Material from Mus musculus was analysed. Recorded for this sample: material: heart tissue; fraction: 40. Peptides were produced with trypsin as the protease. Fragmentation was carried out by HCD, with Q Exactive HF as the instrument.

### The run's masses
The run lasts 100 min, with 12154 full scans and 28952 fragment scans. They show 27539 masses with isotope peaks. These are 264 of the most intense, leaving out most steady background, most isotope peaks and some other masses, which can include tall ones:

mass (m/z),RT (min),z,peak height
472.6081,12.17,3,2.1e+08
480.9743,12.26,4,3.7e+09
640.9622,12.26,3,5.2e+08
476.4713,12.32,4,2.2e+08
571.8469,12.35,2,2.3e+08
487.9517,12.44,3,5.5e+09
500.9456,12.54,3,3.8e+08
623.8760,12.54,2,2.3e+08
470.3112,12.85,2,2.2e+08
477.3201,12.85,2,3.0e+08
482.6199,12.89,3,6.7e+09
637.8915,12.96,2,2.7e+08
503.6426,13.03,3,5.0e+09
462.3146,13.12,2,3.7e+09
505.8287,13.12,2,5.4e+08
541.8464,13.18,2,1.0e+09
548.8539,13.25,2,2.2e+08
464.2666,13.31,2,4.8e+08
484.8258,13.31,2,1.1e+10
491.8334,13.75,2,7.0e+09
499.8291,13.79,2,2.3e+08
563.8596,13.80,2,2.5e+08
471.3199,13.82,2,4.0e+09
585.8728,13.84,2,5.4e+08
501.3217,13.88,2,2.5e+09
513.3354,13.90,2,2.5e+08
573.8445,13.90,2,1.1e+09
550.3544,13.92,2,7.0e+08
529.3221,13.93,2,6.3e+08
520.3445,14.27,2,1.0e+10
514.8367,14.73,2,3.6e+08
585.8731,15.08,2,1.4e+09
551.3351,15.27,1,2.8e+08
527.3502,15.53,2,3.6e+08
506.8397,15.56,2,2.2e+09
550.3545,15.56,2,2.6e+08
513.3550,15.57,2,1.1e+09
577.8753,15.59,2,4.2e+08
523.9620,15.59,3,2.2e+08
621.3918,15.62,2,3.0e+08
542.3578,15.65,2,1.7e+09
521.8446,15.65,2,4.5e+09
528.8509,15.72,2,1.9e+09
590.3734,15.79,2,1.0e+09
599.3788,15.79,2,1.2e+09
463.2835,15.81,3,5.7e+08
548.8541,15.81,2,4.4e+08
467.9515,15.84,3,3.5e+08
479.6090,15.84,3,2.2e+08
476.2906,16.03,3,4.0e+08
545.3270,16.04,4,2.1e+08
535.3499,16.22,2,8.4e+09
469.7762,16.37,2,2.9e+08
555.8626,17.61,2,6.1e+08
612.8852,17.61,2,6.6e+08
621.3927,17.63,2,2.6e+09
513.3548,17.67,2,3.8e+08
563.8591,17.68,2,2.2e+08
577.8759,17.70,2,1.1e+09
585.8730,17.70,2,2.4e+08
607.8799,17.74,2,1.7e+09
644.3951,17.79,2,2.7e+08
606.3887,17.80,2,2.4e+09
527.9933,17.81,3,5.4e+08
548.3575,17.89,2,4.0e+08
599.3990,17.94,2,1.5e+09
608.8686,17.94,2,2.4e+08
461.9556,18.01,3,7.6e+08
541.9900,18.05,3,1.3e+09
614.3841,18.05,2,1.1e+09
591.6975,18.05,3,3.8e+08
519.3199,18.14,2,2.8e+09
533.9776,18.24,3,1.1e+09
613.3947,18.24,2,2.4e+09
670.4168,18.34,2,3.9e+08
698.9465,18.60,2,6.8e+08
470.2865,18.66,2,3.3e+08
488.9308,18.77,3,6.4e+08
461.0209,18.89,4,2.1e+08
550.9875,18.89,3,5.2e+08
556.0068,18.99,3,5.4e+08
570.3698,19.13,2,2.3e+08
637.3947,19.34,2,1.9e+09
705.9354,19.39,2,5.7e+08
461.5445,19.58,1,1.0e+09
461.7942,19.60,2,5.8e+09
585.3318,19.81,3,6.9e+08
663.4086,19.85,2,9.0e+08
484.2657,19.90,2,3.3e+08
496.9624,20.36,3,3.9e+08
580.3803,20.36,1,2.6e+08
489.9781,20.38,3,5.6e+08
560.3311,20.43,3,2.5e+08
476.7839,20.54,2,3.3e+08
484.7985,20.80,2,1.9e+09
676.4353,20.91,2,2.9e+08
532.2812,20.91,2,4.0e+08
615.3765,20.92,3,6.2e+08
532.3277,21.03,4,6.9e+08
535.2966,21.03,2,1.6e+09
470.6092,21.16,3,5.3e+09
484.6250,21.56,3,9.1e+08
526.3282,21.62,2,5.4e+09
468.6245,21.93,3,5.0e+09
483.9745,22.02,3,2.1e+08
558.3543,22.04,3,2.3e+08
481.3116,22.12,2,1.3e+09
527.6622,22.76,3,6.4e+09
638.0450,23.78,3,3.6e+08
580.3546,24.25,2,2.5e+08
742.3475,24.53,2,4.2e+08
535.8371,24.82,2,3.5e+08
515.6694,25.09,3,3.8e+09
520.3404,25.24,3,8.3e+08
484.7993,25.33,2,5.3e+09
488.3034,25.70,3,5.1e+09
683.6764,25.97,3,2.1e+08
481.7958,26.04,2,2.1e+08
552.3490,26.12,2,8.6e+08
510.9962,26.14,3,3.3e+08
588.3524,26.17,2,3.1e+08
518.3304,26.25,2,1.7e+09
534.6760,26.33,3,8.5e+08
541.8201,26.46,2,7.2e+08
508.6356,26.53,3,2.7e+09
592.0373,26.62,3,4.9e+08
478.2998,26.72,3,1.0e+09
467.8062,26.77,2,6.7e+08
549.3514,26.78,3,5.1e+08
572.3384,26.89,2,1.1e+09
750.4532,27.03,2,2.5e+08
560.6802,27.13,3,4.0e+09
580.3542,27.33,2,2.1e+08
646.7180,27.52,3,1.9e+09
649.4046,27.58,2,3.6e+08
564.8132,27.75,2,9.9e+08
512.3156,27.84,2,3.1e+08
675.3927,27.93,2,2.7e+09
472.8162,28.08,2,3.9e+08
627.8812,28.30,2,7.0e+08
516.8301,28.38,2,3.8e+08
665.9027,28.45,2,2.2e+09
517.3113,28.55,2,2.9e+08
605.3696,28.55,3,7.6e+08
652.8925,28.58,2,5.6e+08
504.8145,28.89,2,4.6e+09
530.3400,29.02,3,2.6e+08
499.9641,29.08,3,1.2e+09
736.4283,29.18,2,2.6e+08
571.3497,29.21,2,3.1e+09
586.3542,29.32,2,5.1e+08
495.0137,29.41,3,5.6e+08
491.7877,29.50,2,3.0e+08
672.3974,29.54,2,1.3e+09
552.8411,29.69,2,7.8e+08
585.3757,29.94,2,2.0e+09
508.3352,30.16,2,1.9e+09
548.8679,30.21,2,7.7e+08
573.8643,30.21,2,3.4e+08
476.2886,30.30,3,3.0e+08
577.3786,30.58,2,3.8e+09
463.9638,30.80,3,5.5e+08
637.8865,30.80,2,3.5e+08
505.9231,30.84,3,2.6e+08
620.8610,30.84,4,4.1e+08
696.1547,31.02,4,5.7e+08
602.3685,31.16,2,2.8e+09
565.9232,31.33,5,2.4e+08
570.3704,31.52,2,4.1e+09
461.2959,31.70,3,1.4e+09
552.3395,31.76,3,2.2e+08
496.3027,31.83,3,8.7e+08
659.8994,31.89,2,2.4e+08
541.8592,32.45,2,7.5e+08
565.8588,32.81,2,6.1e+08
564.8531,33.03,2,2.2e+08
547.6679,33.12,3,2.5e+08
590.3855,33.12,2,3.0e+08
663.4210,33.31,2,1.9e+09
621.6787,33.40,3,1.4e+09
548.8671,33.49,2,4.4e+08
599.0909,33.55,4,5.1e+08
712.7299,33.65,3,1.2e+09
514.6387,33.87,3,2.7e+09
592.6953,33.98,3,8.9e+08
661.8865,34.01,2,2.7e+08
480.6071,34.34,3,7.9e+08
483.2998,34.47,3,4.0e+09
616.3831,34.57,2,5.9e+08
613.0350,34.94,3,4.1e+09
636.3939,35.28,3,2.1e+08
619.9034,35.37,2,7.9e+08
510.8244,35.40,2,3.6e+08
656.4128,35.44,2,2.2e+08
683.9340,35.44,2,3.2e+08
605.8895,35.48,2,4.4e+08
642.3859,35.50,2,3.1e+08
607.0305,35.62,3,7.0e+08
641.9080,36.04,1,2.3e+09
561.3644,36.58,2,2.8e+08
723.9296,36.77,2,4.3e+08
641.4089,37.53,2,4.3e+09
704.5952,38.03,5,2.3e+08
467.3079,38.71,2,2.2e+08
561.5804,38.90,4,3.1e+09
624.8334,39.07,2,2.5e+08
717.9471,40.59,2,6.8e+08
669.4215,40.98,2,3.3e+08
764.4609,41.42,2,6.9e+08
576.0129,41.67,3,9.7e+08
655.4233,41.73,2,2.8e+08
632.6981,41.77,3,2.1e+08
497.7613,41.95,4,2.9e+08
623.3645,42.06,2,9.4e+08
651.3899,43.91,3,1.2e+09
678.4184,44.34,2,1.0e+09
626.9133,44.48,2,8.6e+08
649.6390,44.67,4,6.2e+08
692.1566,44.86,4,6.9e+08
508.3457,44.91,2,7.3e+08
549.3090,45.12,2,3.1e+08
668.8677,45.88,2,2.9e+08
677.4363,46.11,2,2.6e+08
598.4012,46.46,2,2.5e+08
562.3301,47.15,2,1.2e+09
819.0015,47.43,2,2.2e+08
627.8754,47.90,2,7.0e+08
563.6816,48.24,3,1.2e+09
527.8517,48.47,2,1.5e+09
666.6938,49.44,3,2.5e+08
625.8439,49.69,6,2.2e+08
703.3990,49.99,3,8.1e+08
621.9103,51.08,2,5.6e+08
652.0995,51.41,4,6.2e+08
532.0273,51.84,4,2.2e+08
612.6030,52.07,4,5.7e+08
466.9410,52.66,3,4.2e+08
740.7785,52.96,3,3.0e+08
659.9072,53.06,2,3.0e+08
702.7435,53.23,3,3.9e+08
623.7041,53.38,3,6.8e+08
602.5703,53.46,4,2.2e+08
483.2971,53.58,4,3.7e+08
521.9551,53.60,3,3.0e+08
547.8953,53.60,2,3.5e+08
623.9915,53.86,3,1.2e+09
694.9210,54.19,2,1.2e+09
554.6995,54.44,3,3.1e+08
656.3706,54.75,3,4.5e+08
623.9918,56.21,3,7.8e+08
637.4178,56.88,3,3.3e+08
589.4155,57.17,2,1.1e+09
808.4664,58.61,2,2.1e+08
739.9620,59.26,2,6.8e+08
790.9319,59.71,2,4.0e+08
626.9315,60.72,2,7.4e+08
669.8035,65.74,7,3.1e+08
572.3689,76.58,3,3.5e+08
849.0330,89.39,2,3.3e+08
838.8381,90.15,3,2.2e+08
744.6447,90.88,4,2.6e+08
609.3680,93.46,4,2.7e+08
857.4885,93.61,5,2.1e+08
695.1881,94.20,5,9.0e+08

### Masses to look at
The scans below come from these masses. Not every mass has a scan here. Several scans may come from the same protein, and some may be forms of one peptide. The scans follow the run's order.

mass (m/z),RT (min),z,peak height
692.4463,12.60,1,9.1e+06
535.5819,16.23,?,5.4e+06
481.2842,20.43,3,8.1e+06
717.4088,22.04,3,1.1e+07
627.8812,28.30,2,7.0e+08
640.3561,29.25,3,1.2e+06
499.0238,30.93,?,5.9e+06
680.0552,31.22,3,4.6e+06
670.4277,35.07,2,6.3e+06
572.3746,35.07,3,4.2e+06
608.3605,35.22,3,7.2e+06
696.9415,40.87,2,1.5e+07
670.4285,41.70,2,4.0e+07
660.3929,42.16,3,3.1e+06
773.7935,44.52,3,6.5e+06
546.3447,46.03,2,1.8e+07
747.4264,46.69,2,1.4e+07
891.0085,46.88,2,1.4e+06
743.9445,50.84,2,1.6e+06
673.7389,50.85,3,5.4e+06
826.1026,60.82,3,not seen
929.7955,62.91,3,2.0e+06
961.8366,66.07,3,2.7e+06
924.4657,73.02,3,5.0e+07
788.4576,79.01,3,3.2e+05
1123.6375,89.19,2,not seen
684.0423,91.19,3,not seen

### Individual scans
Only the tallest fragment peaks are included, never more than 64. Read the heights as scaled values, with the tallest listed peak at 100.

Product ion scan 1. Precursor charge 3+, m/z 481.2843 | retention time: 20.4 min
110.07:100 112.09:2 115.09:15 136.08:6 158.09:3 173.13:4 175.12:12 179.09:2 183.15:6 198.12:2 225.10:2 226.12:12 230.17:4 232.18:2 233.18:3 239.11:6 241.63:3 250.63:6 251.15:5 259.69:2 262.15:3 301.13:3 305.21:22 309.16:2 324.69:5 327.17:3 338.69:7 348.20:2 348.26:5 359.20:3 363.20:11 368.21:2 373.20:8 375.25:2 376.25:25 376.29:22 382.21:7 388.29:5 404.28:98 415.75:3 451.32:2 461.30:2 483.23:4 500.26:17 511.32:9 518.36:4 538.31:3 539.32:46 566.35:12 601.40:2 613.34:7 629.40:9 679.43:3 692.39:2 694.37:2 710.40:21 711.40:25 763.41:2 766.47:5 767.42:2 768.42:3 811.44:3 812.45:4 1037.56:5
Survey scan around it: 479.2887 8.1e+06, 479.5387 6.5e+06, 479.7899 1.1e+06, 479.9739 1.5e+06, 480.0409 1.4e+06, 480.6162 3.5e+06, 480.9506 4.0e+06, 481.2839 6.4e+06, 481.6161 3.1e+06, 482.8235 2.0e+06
Top candidate: (tmtpro)-AYHSLK(tmtpro)D (high)
Protein: Plakophilin-2 (Pkp2, Q9CQ73)
Ion assignments:
566.35  y2
679.43  y3
766.47  y4
376.25  b1
539.32  b2
338.69  b3++
763.41  b4
382.21  b4++
373.20  b4-H2O++
348.26  a1
511.32  a2
110.07  imm(H)
136.08  imm(Y)
305.21  whole tag

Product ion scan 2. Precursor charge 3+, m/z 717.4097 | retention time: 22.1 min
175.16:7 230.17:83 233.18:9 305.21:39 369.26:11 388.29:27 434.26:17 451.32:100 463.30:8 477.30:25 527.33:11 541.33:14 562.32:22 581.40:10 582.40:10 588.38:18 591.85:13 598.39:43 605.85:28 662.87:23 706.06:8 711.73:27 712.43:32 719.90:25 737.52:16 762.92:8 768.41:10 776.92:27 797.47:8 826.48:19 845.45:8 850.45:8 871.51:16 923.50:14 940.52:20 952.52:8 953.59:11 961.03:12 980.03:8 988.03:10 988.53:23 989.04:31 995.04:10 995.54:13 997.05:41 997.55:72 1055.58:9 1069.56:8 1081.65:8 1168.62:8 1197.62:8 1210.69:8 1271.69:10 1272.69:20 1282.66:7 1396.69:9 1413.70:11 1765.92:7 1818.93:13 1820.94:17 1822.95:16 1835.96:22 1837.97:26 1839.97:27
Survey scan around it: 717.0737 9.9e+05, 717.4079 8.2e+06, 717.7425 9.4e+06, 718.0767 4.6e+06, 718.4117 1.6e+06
Top candidate: (tmtpro)-K(tmtpro)SEQENNNFK(tmtpro) (very high)
Protein: Microtubule-associated protein (Map4, A0A0G2JFH2)
Ion assignments:
451.32  y1
598.39  y2
712.43  y3
826.48  y4
940.52  y5
1069.56  y6
1197.62  y7
1413.70  y9
737.52  b1
369.26  b1++
953.59  b3
477.30  b3++
1081.65  b4
541.33  b4++
1210.69  b5
605.85  b5++
662.87  b6++
719.90  b7++
776.92  b8++
850.45  b9++
923.50  y5-NH3
768.41  b8-NH3++
711.73  p-NH3+++
305.21  whole tag

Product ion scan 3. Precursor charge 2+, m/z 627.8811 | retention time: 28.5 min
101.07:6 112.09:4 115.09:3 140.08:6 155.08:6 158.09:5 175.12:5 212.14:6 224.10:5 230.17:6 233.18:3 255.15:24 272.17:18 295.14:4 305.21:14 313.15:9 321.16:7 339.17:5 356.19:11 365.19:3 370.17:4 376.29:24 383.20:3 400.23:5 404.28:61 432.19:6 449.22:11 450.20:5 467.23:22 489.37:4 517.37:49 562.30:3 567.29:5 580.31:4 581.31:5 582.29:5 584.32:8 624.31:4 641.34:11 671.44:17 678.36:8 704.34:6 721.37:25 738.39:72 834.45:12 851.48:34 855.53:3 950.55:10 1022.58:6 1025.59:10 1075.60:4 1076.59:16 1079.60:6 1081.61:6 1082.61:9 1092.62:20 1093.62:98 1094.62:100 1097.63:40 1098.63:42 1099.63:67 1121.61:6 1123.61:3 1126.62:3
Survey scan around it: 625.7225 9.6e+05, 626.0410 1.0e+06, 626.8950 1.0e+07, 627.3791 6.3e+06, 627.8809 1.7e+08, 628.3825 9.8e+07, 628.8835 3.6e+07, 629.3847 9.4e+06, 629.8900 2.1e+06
Top candidate: (tmtpro)-VLPGPSQPR (very high)
Protein: LIM domain-binding protein 3 (Ldb3, Q9JKS4)
Ion assignments:
175.12  y1
272.17  y2
400.23  y3
584.32  y5
641.34  y6
738.39  y7
851.48  y8
404.28  b1
517.37  b2
671.44  b4
855.53  b6
158.09  y1-NH3
255.15  y2-NH3
383.20  y3-NH3
567.29  y5-NH3
624.31  y6-NH3
721.37  y7-NH3
834.45  y8-NH3
376.29  a1
489.37  a2
295.14  internal-PSQ-H2O
313.15  internal-PSQ
339.17  internal-PGPS
370.17  internal-GPSQ
467.23  internal-PGPSQ
101.07  imm(Q)
112.09  imm(R-NH3)
305.21  whole tag

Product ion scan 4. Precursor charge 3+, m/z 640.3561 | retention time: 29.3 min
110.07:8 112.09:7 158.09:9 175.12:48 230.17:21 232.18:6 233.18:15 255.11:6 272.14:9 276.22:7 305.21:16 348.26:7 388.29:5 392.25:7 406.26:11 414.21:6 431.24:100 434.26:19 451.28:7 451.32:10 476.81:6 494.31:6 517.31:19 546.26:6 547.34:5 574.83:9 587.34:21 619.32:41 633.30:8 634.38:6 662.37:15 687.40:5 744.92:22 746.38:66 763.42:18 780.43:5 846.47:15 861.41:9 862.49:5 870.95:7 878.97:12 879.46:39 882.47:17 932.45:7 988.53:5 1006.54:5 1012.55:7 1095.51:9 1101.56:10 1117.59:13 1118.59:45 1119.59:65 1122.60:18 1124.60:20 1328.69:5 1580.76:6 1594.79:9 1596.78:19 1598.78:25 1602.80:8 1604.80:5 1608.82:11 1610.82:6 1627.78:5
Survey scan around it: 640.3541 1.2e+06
Top candidate: (tmtpro)-SK(tmtpro)YADLSDAANR (very high)
Protein: Peripherin (Prph, P15331)
Ion assignments:
175.12  y1
431.24  y4
546.26  y5
633.30  y6
746.38  y7
861.41  y8
932.45  y9
1095.51  y10
392.25  b1
494.31  b3++
587.34  b5++
687.40  b7++
744.92  b8++
780.43  b9++
158.09  y1-NH3
272.14  y2-NH3
414.21  y4-NH3
112.09  imm(R-NH3)
305.21  whole tag

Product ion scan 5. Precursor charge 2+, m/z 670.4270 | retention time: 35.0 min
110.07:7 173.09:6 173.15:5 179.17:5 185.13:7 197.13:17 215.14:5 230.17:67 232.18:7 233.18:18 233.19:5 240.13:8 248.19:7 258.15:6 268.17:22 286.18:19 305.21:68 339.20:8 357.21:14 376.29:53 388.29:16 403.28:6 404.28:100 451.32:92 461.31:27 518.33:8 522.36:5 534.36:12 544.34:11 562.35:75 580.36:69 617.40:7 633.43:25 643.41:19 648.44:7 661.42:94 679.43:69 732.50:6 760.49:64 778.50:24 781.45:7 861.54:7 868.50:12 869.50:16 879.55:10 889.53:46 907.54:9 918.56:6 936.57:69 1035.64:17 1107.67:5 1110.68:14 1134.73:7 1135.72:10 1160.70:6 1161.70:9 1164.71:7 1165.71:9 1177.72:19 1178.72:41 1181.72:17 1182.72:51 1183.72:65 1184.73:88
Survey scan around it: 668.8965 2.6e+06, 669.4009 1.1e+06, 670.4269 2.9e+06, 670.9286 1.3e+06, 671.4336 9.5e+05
Top candidate: (tmtpro)-VGTVVEK(tmtpro) (very high)
Protein: Bis(5'-adenosyl)-triphosphatase (Fhit, O89106)
Ion assignments:
451.32  y1
580.36  y2
679.43  y3
778.50  y4
879.55  y5
936.57  y6
404.28  b1
461.31  b2
562.35  b3
661.42  b4
760.49  b5
889.53  b6
861.54  y5-H2O
918.56  y6-H2O
544.34  b3-H2O
643.41  b4-H2O
376.29  a1
534.36  a3
633.43  a4
732.50  a5
240.13  internal-GTV-H2O
258.15  internal-GTV
357.21  internal-GTVV
305.21  whole tag

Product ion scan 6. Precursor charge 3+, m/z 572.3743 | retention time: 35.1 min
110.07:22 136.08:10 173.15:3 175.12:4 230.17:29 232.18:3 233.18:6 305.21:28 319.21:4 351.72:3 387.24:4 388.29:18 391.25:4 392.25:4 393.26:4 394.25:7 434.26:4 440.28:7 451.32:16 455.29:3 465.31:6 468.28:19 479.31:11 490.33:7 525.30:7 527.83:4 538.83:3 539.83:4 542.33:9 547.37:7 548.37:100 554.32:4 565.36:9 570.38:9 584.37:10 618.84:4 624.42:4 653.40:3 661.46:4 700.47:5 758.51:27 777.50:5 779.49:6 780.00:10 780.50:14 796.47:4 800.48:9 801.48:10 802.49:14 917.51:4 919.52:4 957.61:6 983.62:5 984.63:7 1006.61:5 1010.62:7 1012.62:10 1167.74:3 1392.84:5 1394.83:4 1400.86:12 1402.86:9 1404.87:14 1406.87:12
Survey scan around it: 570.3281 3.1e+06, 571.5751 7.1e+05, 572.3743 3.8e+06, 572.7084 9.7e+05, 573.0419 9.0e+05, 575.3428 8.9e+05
Top candidate: (tmtpro)-YGK(tmtpro)PIPK(tmtpro) (very high)
Protein: Protein phosphatase Mn(2+)-dependent 1K (Ppm1k, Q8BXN7)
Ion assignments:
451.32  y1
548.37  y2
661.46  y3
758.51  y4
624.42  y6++
468.28  b1
525.30  b2
957.61  b3
479.31  b3++
527.83  b4++
1167.74  b5
584.37  b5++
440.28  a1
700.47  internal-GK(tmtpro)PI
136.08  imm(Y)
305.21  whole tag

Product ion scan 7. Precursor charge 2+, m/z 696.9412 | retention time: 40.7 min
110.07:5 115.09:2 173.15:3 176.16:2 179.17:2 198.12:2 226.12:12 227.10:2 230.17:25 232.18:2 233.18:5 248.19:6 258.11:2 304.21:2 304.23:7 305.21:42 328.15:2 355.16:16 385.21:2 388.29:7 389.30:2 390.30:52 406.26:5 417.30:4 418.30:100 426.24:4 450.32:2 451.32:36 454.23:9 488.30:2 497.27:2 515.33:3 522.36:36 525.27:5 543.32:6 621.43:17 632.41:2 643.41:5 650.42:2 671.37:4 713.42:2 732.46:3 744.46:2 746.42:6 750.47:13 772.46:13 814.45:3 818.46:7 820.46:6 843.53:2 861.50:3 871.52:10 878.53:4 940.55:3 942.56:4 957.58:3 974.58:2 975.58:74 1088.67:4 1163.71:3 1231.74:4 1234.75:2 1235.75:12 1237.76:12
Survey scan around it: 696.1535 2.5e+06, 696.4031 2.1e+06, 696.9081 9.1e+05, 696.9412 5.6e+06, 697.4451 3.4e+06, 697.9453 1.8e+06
Top candidate: (tmtpro)-LPQEVAK(tmtpro) (very high)
Protein: Deoxynucleoside triphosphate triphosphohydrolase SAMHD1 (Samhd1, Q60710)
Ion assignments:
451.32  y1
522.36  y2
621.43  y3
750.47  y4
878.53  y5
975.58  y6
488.30  y6++
418.30  b1
643.41  b3
772.46  b4
871.52  b5
942.56  b6
732.46  y4-H2O
861.50  y5-NH3
957.58  y6-H2O
390.30  a1
744.46  a4
843.53  a5
198.12  internal-PQ-CO
226.12  internal-PQ
258.11  internal-QE
355.16  internal-PQE
454.23  internal-PQEV
525.27  internal-PQEVA
305.21  whole tag

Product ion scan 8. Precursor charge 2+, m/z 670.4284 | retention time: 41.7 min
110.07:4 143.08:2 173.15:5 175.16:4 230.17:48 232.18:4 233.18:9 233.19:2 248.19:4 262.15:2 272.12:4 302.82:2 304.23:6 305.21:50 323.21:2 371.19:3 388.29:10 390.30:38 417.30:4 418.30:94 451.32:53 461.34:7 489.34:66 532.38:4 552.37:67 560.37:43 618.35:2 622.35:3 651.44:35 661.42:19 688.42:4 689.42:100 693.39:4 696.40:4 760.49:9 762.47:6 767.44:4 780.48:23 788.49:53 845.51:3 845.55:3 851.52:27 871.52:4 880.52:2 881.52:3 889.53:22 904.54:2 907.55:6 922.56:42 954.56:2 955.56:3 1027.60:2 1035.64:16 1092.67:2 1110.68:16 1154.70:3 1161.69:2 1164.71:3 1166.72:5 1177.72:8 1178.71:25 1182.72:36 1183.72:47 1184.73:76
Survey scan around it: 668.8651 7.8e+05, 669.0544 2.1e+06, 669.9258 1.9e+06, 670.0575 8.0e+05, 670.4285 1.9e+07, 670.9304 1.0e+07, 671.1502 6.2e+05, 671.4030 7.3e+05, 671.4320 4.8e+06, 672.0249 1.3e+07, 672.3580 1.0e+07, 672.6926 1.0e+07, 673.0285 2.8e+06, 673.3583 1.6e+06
Top candidate: (tmtpro)-LAAEVTK(tmtpro) (very high)
Protein: Tyrosine--tRNA ligase, mitochondrial (Yars2, Q8BYL4)
Ion assignments:
451.32  y1
552.37  y2
651.44  y3
780.48  y4
851.52  y5
922.56  y6
418.30  b1
489.34  b2
560.37  b3
689.42  b4
788.49  b5
889.53  b6
762.47  y4-H2O
904.54  y6-H2O
871.52  b6-H2O
390.30  a1
461.34  a2
532.38  a3
760.49  a5
661.42  p-H2O++
143.08  internal-AA
272.12  internal-AAE
371.19  internal-AAEV
305.21  whole tag

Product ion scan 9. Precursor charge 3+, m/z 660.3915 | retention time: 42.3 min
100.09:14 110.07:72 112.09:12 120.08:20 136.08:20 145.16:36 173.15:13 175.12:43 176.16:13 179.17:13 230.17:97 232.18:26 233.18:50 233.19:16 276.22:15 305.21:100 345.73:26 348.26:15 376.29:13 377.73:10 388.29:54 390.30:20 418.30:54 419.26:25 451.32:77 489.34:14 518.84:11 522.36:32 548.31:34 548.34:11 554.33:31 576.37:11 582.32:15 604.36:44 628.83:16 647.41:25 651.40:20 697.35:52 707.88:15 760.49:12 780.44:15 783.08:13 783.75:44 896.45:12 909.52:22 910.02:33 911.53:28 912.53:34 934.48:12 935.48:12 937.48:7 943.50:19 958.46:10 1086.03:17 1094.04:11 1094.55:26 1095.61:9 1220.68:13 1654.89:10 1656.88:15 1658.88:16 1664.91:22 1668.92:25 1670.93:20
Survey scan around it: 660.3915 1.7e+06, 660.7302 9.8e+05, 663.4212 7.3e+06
Top candidate: (tmtpro)-LADK(tmtpro)YEEAK(tmtpro) (high)
Protein: Nuclear pore complex protein Nup88 (Nup88, Q8CEC0)
Ion assignments:
451.32  y1
522.36  y2
651.40  y3
780.44  y4
943.50  y5
418.30  b1
489.34  b2
604.36  b3
518.84  b4++
390.30  a1
576.37  a3
136.08  imm(Y)
305.21  whole tag

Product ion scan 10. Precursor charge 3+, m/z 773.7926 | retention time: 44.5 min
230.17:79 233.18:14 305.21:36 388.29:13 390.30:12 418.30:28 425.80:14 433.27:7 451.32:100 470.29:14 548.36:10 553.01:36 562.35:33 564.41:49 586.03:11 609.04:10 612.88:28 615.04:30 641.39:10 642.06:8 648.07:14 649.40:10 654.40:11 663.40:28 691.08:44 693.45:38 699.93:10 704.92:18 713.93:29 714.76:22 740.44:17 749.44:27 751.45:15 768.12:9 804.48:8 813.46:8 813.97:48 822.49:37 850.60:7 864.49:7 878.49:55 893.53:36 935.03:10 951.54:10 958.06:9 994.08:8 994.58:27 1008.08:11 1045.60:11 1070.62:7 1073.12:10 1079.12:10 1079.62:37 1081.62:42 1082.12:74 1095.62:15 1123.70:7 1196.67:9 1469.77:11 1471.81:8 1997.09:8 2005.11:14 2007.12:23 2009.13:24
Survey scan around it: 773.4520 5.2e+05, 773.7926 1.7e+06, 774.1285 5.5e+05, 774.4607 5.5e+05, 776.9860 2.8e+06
Top candidate: (tmtpro)-LK(tmtpro)SGETTTAEEIK(tmtpro) (very high)
Protein: Medium-chain acyl-CoA ligase ACSF2, mitochondrial (Acsf2, Q8VCW8)
Ion assignments:
451.32  y1
564.41  y2
693.45  y3
822.49  y4
893.53  y5
994.58  y6
1095.62  y7
1196.67  y8
1469.77  y11
951.54  y12++
418.30  b1
850.60  b2
425.80  b2++
1123.70  b5
562.35  b5++
612.88  b6++
663.40  b7++
713.93  b8++
749.44  b9++
813.97  b10++
878.49  b11++
935.03  b12++
804.48  y4-H2O
654.40  b7-H2O++
704.92  b8-H2O++
740.44  b9-H2O++
390.30  a1
768.12  p-NH3+++
305.21  whole tag

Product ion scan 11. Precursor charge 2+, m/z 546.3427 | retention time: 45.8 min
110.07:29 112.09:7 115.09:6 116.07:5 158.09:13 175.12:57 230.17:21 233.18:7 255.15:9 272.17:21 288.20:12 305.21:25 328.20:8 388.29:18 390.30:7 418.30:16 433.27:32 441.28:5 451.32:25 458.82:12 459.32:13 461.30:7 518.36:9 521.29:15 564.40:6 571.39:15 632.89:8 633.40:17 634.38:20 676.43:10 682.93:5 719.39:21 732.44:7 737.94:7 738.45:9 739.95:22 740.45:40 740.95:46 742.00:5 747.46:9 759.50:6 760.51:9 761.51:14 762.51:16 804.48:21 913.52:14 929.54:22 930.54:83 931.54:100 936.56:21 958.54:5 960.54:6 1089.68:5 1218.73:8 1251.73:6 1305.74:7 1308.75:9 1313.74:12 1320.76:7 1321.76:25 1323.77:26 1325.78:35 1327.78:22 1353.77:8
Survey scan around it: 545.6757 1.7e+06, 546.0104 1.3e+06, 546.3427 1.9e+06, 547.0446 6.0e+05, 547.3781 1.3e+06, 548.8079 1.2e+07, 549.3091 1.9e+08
Top candidate: (tmtpro)-SEILGLR (high)
Protein: Plakophilin-2 (Pkp2, Q9CQ73)
Ion assignments:
175.12  y1
288.20  y2
571.39  y5
521.29  b2
634.38  b3
747.46  b4
804.48  b5
158.09  y1-NH3
328.20  y3-NH3
441.28  y4-NH3
112.09  imm(R-NH3)
305.21  whole tag

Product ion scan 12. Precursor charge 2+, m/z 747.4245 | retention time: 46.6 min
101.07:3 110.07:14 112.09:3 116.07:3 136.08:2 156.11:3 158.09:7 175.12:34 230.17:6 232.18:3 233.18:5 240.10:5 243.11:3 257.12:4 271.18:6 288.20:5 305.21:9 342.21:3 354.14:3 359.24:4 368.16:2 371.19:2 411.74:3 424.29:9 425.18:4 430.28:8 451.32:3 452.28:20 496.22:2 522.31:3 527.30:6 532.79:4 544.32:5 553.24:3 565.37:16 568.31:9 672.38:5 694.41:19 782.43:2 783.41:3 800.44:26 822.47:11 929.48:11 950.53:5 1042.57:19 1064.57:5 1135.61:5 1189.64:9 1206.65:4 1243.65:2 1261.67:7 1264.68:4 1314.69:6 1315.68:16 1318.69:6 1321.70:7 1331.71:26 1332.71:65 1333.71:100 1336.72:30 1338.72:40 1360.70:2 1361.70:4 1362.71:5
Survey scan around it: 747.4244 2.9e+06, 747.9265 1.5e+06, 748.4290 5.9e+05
Top candidate: (tmtpro)-FLEQQNAALR (very high)
Protein: Peripherin (Prph, P15331)
Ion assignments:
175.12  y1
288.20  y2
359.24  y3
430.28  y4
544.32  y5
672.38  y6
800.44  y7
929.48  y8
1042.57  y9
452.28  b1
565.37  b2
694.41  b3
822.47  b4
950.53  b5
1064.57  b6
1135.61  b7
1206.65  b8
158.09  y1-NH3
271.18  y2-NH3
342.21  y3-NH3
527.30  y5-NH3
783.41  y7-NH3
424.29  a1
257.12  internal-NAA
371.19  internal-LEQ
101.07  imm(Q)
112.09  imm(R-NH3)
305.21  whole tag

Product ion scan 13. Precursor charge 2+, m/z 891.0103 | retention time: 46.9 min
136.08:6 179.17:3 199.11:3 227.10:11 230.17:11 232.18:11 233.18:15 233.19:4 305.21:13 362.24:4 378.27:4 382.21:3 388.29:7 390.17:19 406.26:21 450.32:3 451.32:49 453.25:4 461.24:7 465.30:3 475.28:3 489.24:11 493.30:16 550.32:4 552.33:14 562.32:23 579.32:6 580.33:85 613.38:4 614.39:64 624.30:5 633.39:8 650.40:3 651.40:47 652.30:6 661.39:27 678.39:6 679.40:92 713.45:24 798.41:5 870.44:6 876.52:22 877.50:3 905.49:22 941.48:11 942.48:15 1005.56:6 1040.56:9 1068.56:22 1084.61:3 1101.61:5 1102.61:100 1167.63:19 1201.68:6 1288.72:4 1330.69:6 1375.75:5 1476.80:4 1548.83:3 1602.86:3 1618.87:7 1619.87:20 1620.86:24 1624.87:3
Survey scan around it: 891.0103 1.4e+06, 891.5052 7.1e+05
Top candidate: (tmtpro)-TSSVPEYVYK(tmtpro) (very high)
Protein: Plakophilin-2 (Pkp2, Q9CQ73)
Ion assignments:
451.32  y1
614.39  y2
713.45  y3
876.52  y4
1005.56  y5
1102.61  y6
1201.68  y7
1288.72  y8
1375.75  y9
406.26  b1
493.30  b2
580.33  b3
679.40  b4
905.49  b6
1068.56  b7
1167.63  b8
1330.69  b9
1084.61  y6-H2O
475.28  b2-H2O
562.32  b3-H2O
661.39  b4-H2O
378.27  a1
465.30  a2
552.33  a3
651.40  a4
877.50  a6
1040.56  a7
199.11  internal-PE-CO
227.10  internal-PE
390.17  internal-PEY
489.24  internal-VPEY
652.30  internal-PEYVY
136.08  imm(Y)
305.21  whole tag

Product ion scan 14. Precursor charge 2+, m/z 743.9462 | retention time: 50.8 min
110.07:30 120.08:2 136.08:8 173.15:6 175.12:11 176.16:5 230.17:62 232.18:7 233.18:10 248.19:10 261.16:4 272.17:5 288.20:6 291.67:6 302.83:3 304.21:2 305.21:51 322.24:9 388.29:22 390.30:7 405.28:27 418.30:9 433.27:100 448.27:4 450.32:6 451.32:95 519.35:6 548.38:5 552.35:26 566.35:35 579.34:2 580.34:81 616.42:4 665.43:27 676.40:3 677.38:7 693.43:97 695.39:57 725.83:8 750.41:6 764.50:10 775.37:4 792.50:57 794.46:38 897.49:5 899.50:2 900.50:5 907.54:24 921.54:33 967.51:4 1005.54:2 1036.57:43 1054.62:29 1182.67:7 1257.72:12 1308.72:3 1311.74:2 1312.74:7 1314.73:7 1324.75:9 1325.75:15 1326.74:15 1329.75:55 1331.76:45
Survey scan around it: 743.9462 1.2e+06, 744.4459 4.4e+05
Top candidate: (tmtpro)-QFLVEDK(tmtpro) (very high)
Protein: SEC24 homolog D, COPII coat complex component (Sec24d, Q6NXL1)
Ion assignments:
451.32  y1
566.35  y2
695.39  y3
794.46  y4
907.54  y5
1054.62  y6
433.27  b1
580.34  b2
693.43  b3
792.50  b4
921.54  b5
1036.57  b6
677.38  y3-H2O
676.40  b3-NH3
405.28  a1
552.35  a2
665.43  a3
764.50  a4
261.16  internal-FL
120.08  imm(F)
305.21  whole tag

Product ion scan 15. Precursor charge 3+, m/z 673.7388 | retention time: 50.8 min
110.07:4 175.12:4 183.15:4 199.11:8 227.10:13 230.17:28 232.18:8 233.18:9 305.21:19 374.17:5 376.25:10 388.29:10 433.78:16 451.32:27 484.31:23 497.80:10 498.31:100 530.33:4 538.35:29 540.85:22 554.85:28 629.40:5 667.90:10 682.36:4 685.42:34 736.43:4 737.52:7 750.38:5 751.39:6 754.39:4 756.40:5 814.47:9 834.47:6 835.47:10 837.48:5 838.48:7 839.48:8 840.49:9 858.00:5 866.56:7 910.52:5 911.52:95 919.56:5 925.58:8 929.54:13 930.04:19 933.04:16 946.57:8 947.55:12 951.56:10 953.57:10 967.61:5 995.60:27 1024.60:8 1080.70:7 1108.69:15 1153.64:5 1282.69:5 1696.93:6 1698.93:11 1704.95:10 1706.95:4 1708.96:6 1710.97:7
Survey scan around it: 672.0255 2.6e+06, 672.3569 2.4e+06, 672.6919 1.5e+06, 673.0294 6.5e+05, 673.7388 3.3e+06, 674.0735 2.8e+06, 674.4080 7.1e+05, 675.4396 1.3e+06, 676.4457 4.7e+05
Top candidate: (tmtpro)-K(tmtpro)EEIPEFSK(tmtpro) (very high)
Protein: NADPH--cytochrome P450 reductase (Por, P37040)
Ion assignments:
451.32  y1
538.35  y2
685.42  y3
814.47  y4
911.52  y5
1024.60  y6
1153.64  y7
1282.69  y8
737.52  b1
866.56  b2
433.78  b2++
995.60  b3
498.31  b3++
1108.69  b4
554.85  b4++
667.90  b6++
967.61  a3
1080.70  a4
199.11  internal-PE-CO
227.10  internal-PE
374.17  internal-PEF
305.21  whole tag

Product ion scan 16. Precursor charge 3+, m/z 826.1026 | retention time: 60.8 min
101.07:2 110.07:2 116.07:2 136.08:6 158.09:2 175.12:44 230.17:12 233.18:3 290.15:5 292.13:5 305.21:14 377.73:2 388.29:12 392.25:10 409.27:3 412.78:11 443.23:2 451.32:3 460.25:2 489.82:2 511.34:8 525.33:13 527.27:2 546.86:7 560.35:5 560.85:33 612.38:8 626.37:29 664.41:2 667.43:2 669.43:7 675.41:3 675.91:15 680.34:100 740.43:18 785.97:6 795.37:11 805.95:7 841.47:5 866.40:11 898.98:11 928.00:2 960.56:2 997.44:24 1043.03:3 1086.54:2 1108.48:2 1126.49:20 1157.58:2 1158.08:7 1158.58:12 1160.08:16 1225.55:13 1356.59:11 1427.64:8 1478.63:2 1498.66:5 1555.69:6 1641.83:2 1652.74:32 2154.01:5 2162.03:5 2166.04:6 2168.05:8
Top candidate: (tmtpro)-SK(tmtpro)PGAAMVEMADGYAVDR (very high)
Protein: Heterogeneous nuclear ribonucleoprotein L (Hnrnpl, Q8R081)
Ion assignments:
175.12  y1
290.15  y2
460.25  y4
680.34  y6
795.37  y7
866.40  y8
997.44  y9
1126.49  y10
1225.55  y11
1356.59  y12
1427.64  y13
1498.66  y14
1555.69  y15
1652.74  y16
1043.03  y17++
392.25  b1
412.78  b2++
489.82  b4++
525.33  b5++
560.85  b6++
626.37  b7++
675.91  b8++
740.43  b9++
805.95  b10++
841.47  b11++
898.98  b12++
158.09  y1-NH3
443.23  y4-NH3
1108.48  y10-H2O
292.13  internal-GYA
527.27  internal-PGAAMV
136.08  imm(Y)
305.21  whole tag

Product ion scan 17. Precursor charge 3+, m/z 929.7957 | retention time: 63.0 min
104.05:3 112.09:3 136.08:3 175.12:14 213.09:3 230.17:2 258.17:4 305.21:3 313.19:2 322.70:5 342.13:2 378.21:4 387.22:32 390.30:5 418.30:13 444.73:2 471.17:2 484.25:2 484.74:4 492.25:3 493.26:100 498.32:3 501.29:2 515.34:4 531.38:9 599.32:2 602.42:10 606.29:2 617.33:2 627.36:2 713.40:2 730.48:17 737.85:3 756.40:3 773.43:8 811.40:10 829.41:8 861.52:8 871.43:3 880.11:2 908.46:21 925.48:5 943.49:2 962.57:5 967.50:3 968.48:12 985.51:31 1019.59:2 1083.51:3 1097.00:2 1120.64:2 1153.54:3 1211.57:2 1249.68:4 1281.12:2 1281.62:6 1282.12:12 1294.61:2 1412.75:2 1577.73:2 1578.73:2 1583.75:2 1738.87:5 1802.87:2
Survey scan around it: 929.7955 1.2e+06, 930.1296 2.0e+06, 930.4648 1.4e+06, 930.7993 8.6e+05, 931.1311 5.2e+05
Top candidate: (tmtpro)-ILAQMTGTEYM(ox)QDPDEEALRR (very high)
Protein: LIM domain-binding protein 3 (Ldb3, Q9JKS4)
Ion assignments:
175.12  y1
515.34  y4
258.17  y4++
322.70  y5++
773.43  y6
387.22  y6++
444.73  y7++
985.51  y8
493.26  y8++
418.30  b1
531.38  b2
602.42  b3
730.48  b4
861.52  b5
962.57  b6
1019.59  b7
1120.64  b8
1249.68  b9
1412.75  b10
1802.87  b13
498.32  y4-NH3
627.36  y5-NH3
756.40  y6-NH3
378.21  y6-H2O++
871.43  y7-NH3
967.50  y8-H2O
968.48  y8-NH3
484.25  y8-H2O++
484.74  y8-NH3++
1083.51  y9-NH3
1211.57  y10-NH3
606.29  y10-NH3++
1738.87  b13-CH4SO
390.30  a1
908.46  p-CH4SO+++
213.09  internal-DP
313.19  internal-LAQ
342.13  internal-PDE
471.17  internal-PDEE
104.05  imm(M)
112.09  imm(R-NH3)
136.08  imm(Y)
305.21  whole tag

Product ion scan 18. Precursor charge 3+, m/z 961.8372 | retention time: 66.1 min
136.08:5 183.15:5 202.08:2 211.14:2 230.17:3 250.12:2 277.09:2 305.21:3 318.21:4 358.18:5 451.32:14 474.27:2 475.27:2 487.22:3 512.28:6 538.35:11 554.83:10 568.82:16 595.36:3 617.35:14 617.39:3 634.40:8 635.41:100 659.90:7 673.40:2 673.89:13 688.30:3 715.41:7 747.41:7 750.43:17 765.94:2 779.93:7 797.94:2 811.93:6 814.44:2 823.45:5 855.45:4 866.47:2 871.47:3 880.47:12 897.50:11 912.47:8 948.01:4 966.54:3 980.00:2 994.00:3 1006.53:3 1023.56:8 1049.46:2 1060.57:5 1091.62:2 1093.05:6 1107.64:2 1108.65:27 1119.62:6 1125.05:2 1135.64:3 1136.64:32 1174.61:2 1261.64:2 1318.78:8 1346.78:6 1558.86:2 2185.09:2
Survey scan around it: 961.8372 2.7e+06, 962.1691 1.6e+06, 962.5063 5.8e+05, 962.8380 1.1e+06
Top candidate: (tmtpro)-YREVNGLPIM(ox)ESNYFDPSK(tmtpro) (very high)
Protein: NADH dehydrogenase [ubiquinone] 1 beta subcomplex subunit 11, mitochondrial (Ndufb11, O09111)
Ion assignments:
451.32  y1
538.35  y2
635.41  y3
318.21  y3++
750.43  y4
897.50  y5
1060.57  y6
1174.61  y7
1261.64  y8
966.54  b5
1023.56  b6
512.28  b6++
1136.64  b7
568.82  b7++
617.35  b8++
1346.78  b9
673.89  b9++
747.41  b10++
811.93  b11++
855.45  b12++
912.47  b13++
994.00  b14++
1125.05  b16++
617.39  y3-H2O
880.47  y5-NH3
1006.53  b6-NH3
1119.62  b7-NH3
1558.86  b11-CH4SO
2185.09  b16-CH4SO
1108.65  a7
1318.78  a9
183.15  internal-LP-CO
202.08  internal-SN
211.14  internal-LP
277.09  internal-M(ox)E
358.18  internal-PIM(ox)
487.22  internal-PIM(ox)E
688.30  internal-PIM(ox)ESN
136.08  imm(Y)
305.21  whole tag

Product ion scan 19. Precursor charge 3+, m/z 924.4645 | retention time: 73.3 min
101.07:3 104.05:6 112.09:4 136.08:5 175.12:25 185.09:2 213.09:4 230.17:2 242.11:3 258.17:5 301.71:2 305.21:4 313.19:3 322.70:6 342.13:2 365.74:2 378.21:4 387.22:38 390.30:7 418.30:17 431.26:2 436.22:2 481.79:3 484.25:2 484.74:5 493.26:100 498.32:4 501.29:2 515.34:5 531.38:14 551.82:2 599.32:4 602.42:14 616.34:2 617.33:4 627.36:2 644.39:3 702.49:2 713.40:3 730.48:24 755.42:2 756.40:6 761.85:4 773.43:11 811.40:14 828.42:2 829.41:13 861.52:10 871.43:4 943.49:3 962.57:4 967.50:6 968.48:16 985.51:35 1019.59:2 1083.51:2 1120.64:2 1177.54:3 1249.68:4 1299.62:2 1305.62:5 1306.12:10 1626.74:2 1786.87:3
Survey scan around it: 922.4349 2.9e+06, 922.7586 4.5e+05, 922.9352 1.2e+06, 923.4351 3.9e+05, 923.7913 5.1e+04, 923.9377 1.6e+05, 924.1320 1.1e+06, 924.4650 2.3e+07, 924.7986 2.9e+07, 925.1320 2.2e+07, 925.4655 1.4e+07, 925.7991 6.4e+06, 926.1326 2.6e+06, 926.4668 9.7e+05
Compared with scan 17, this peptide measures about 15.99 Da lighter. Shared peaks include scan 17's y1, y4, y4++, y5++, y6, y6++, y8 and y8++. Moved by the same mass: that scan's b13 to 1786.87.
Top candidate: (tmtpro)-ILAQMTGTEYMQDPDEEALRR (very high)
Protein: LIM domain-binding protein 3 (Ldb3, Q9JKS4)
Ion assignments:
175.12  y1
515.34  y4
258.17  y4++
644.39  y5
322.70  y5++
773.43  y6
387.22  y6++
985.51  y8
493.26  y8++
761.85  y12++
1177.54  y20++
418.30  b1
531.38  b2
602.42  b3
730.48  b4
861.52  b5
962.57  b6
1019.59  b7
1120.64  b8
1249.68  b9
1786.87  b13
498.32  y4-NH3
627.36  y5-NH3
755.42  y6-H2O
756.40  y6-NH3
378.21  y6-H2O++
871.43  y7-NH3
436.22  y7-NH3++
967.50  y8-H2O
968.48  y8-NH3
484.25  y8-H2O++
484.74  y8-NH3++
1083.51  y9-NH3
390.30  a1
702.49  a4
185.09  internal-DP-CO
213.09  internal-DP
313.19  internal-LAQ
342.13  internal-PDE
101.07  imm(Q)
104.05  imm(M)
112.09  imm(R-NH3)
136.08  imm(Y)
305.21  whole tag

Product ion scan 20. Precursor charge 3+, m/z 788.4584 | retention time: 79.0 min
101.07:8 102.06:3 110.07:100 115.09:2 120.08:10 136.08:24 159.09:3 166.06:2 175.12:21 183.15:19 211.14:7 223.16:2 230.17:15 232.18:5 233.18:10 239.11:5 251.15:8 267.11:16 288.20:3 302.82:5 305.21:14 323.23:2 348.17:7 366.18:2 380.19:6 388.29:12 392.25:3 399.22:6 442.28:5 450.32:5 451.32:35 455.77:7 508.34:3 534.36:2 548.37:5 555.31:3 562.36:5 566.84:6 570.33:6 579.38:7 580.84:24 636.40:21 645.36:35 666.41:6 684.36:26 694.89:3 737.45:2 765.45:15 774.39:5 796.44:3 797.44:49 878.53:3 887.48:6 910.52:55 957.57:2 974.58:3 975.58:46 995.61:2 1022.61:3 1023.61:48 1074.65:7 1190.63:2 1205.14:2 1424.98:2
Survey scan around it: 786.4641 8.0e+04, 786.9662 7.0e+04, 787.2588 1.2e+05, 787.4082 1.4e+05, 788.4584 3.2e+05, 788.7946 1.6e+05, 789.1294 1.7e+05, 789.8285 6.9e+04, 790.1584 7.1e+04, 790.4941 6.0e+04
Top candidate: (tmtpro)-SYEILLHEVPIEGQK(tmtpro) (very high)
Protein: Krev interaction trapped protein 1 (Krit1, Q6S5J6)
Ion assignments:
451.32  y1
579.38  y2
636.40  y3
765.45  y4
878.53  y5
975.58  y6
1074.65  y7
392.25  b1
555.31  b2
684.36  b3
797.44  b4
910.52  b5
1023.61  b6
580.84  b7++
645.36  b8++
694.89  b9++
562.36  y2-NH3
957.57  y6-H2O
995.61  a6
183.15  internal-PI-CO
211.14  internal-PI
223.16  internal-LH-CO
239.11  internal-HE-CO
251.15  internal-LH
267.11  internal-HE
348.17  internal-HEV-H2O
366.18  internal-HEV
380.19  internal-LHE
101.07  imm(Q)
102.06  imm(E)
110.07  imm(H)
136.08  imm(Y)
305.21  whole tag

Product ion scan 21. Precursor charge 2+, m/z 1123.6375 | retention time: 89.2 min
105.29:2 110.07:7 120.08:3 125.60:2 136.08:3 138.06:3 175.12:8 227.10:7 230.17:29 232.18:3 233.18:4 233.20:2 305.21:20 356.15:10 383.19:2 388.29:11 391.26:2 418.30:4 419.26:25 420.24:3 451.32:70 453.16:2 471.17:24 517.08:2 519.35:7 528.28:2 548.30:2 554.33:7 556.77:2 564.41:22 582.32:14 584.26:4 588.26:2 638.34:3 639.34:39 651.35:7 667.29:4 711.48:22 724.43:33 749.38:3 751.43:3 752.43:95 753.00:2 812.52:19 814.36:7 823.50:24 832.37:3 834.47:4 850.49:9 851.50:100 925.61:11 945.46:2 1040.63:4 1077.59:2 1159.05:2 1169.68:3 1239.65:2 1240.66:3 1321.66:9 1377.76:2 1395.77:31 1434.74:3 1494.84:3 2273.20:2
Top candidate: (tmtpro)-NYGLVPEEDITFIK(tmtpro) (very high)
Protein: Deoxynucleoside triphosphate triphosphohydrolase SAMHD1 (Samhd1, Q60710)
Ion assignments:
451.32  y1
564.41  y2
711.48  y3
812.52  y4
925.61  y5
1040.63  y6
1169.68  y7
1395.77  y9
1494.84  y10
419.26  b1
582.32  b2
639.34  b3
752.43  b4
851.50  b5
1077.59  b7
1321.66  b9
1434.74  b10
1377.76  y9-H2O
834.47  b5-NH3
391.26  a1
554.33  a2
724.43  a4
823.50  a5
227.10  internal-PE
356.15  internal-PEE
471.17  internal-PEED
584.26  internal-PEEDI
120.08  imm(F)
136.08  imm(Y)
305.21  whole tag

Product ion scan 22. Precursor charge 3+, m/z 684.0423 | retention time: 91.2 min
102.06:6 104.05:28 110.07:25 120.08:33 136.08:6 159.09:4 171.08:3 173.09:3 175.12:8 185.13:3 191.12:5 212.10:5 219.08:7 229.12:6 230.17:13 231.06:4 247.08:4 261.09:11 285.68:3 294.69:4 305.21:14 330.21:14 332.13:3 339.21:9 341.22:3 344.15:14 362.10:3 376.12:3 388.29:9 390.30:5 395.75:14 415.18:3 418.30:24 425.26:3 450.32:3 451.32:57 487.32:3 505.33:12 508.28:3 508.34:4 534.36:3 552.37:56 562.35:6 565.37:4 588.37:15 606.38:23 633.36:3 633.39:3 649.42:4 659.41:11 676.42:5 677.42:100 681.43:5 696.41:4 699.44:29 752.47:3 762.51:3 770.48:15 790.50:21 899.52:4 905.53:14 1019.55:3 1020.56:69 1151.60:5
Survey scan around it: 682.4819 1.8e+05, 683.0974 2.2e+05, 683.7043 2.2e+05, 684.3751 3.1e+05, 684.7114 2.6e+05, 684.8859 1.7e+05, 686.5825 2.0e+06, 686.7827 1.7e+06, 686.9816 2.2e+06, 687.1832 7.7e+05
Top candidate: (tmtpro)-ISTAIDDMEAFTK(tmtpro) (very high)
Protein: Deoxynucleoside triphosphate triphosphohydrolase SAMHD1 (Samhd1, Q60710)
Ion assignments:
451.32  y1
552.37  y2
699.44  y3
770.48  y4
899.52  y5
418.30  b1
505.33  b2
606.38  b3
677.42  b4
790.50  b5
905.53  b6
1020.56  b7
1151.60  b8
534.36  y2-H2O
681.43  y3-H2O
341.22  y3-H2O++
752.47  y4-H2O
487.32  b2-H2O
588.37  b3-H2O
659.41  b4-H2O
390.30  a1
649.42  a4
762.51  a5
173.09  internal-TA
185.13  internal-AI
219.08  internal-DM-CO
229.12  internal-ID
231.06  internal-DD
247.08  internal-DM
261.09  internal-ME
332.13  internal-MEA
344.15  internal-IDD
362.10  internal-DDM
376.12  internal-DME
415.18  internal-AIDD
102.06  imm(E)
104.05  imm(M)
120.08  imm(F)
305.21  whole tag

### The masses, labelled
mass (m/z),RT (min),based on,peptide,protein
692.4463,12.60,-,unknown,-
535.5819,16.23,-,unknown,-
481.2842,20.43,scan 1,(tmtpro)-AYHSLK(tmtpro)D,Pkp2
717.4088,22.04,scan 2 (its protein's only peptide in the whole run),(tmtpro)-K(tmtpro)SEQENNNFK(tmtpro),Map4 (rests on one peptide)
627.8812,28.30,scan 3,(tmtpro)-VLPGPSQPR,Ldb3
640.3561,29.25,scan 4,(tmtpro)-SK(tmtpro)YADLSDAANR,Prph
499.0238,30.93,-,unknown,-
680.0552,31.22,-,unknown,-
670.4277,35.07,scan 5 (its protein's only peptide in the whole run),(tmtpro)-VGTVVEK(tmtpro),Fhit (rests on one peptide)
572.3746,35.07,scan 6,(tmtpro)-YGK(tmtpro)PIPK(tmtpro),Ppm1k
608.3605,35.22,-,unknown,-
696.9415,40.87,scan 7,(tmtpro)-LPQEVAK(tmtpro),Samhd1
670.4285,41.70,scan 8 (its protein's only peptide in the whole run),(tmtpro)-LAAEVTK(tmtpro),Yars2 (rests on one peptide)
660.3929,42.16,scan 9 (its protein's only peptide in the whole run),(tmtpro)-LADK(tmtpro)YEEAK(tmtpro),Nup88 (rests on one peptide)
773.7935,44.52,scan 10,(tmtpro)-LK(tmtpro)SGETTTAEEIK(tmtpro),Acsf2
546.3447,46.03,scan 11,(tmtpro)-SEILGLR,Pkp2
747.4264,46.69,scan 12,(tmtpro)-FLEQQNAALR,Prph
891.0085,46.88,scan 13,(tmtpro)-TSSVPEYVYK(tmtpro),Pkp2
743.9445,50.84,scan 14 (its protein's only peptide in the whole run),(tmtpro)-QFLVEDK(tmtpro),Sec24d (rests on one peptide)
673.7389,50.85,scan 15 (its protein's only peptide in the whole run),(tmtpro)-K(tmtpro)EEIPEFSK(tmtpro),Por (rests on one peptide)
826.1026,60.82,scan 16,(tmtpro)-SK(tmtpro)PGAAMVEMADGYAVDR,Hnrnpl
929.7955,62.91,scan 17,(tmtpro)-ILAQMTGTEYM(ox)QDPDEEALRR,Ldb3
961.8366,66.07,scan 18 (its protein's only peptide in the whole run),(tmtpro)-YREVNGLPIM(ox)ESNYFDPSK(tmtpro),Ndufb11 (rests on one peptide)
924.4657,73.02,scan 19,(tmtpro)-ILAQMTGTEYMQDPDEEALRR,Ldb3
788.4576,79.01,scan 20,(tmtpro)-SYEILLHEVPIEGQK(tmtpro),Krit1
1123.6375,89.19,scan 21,(tmtpro)-NYGLVPEEDITFIK(tmtpro),Samhd1
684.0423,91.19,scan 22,(tmtpro)-ISTAIDDMEAFTK(tmtpro),Samhd1

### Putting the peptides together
- Scans 1, 11 and 13: 3 peptides of Plakophilin-2 (Pkp2, Q9CQ73). These scans cover residues 80-89, 188-194 and 789-795 of its 795 residues.
- Scans 3, 17 and 19: 2 peptides of LIM domain-binding protein 3 (Ldb3, Q9JKS4). These scans cover residues 182-190 and 274-294 of its 723 residues.
- Scans 4 and 12: 2 peptides of Peripherin (Prph, P15331). These scans cover residues 121-130 and 293-304 of its 475 residues.
- Scans 7, 21 and 22: 3 peptides of Deoxynucleoside triphosphate triphosphohydrolase SAMHD1 (Samhd1, Q60710). These scans cover residues 288-301, 452-464 and 518-524 of its 658 residues.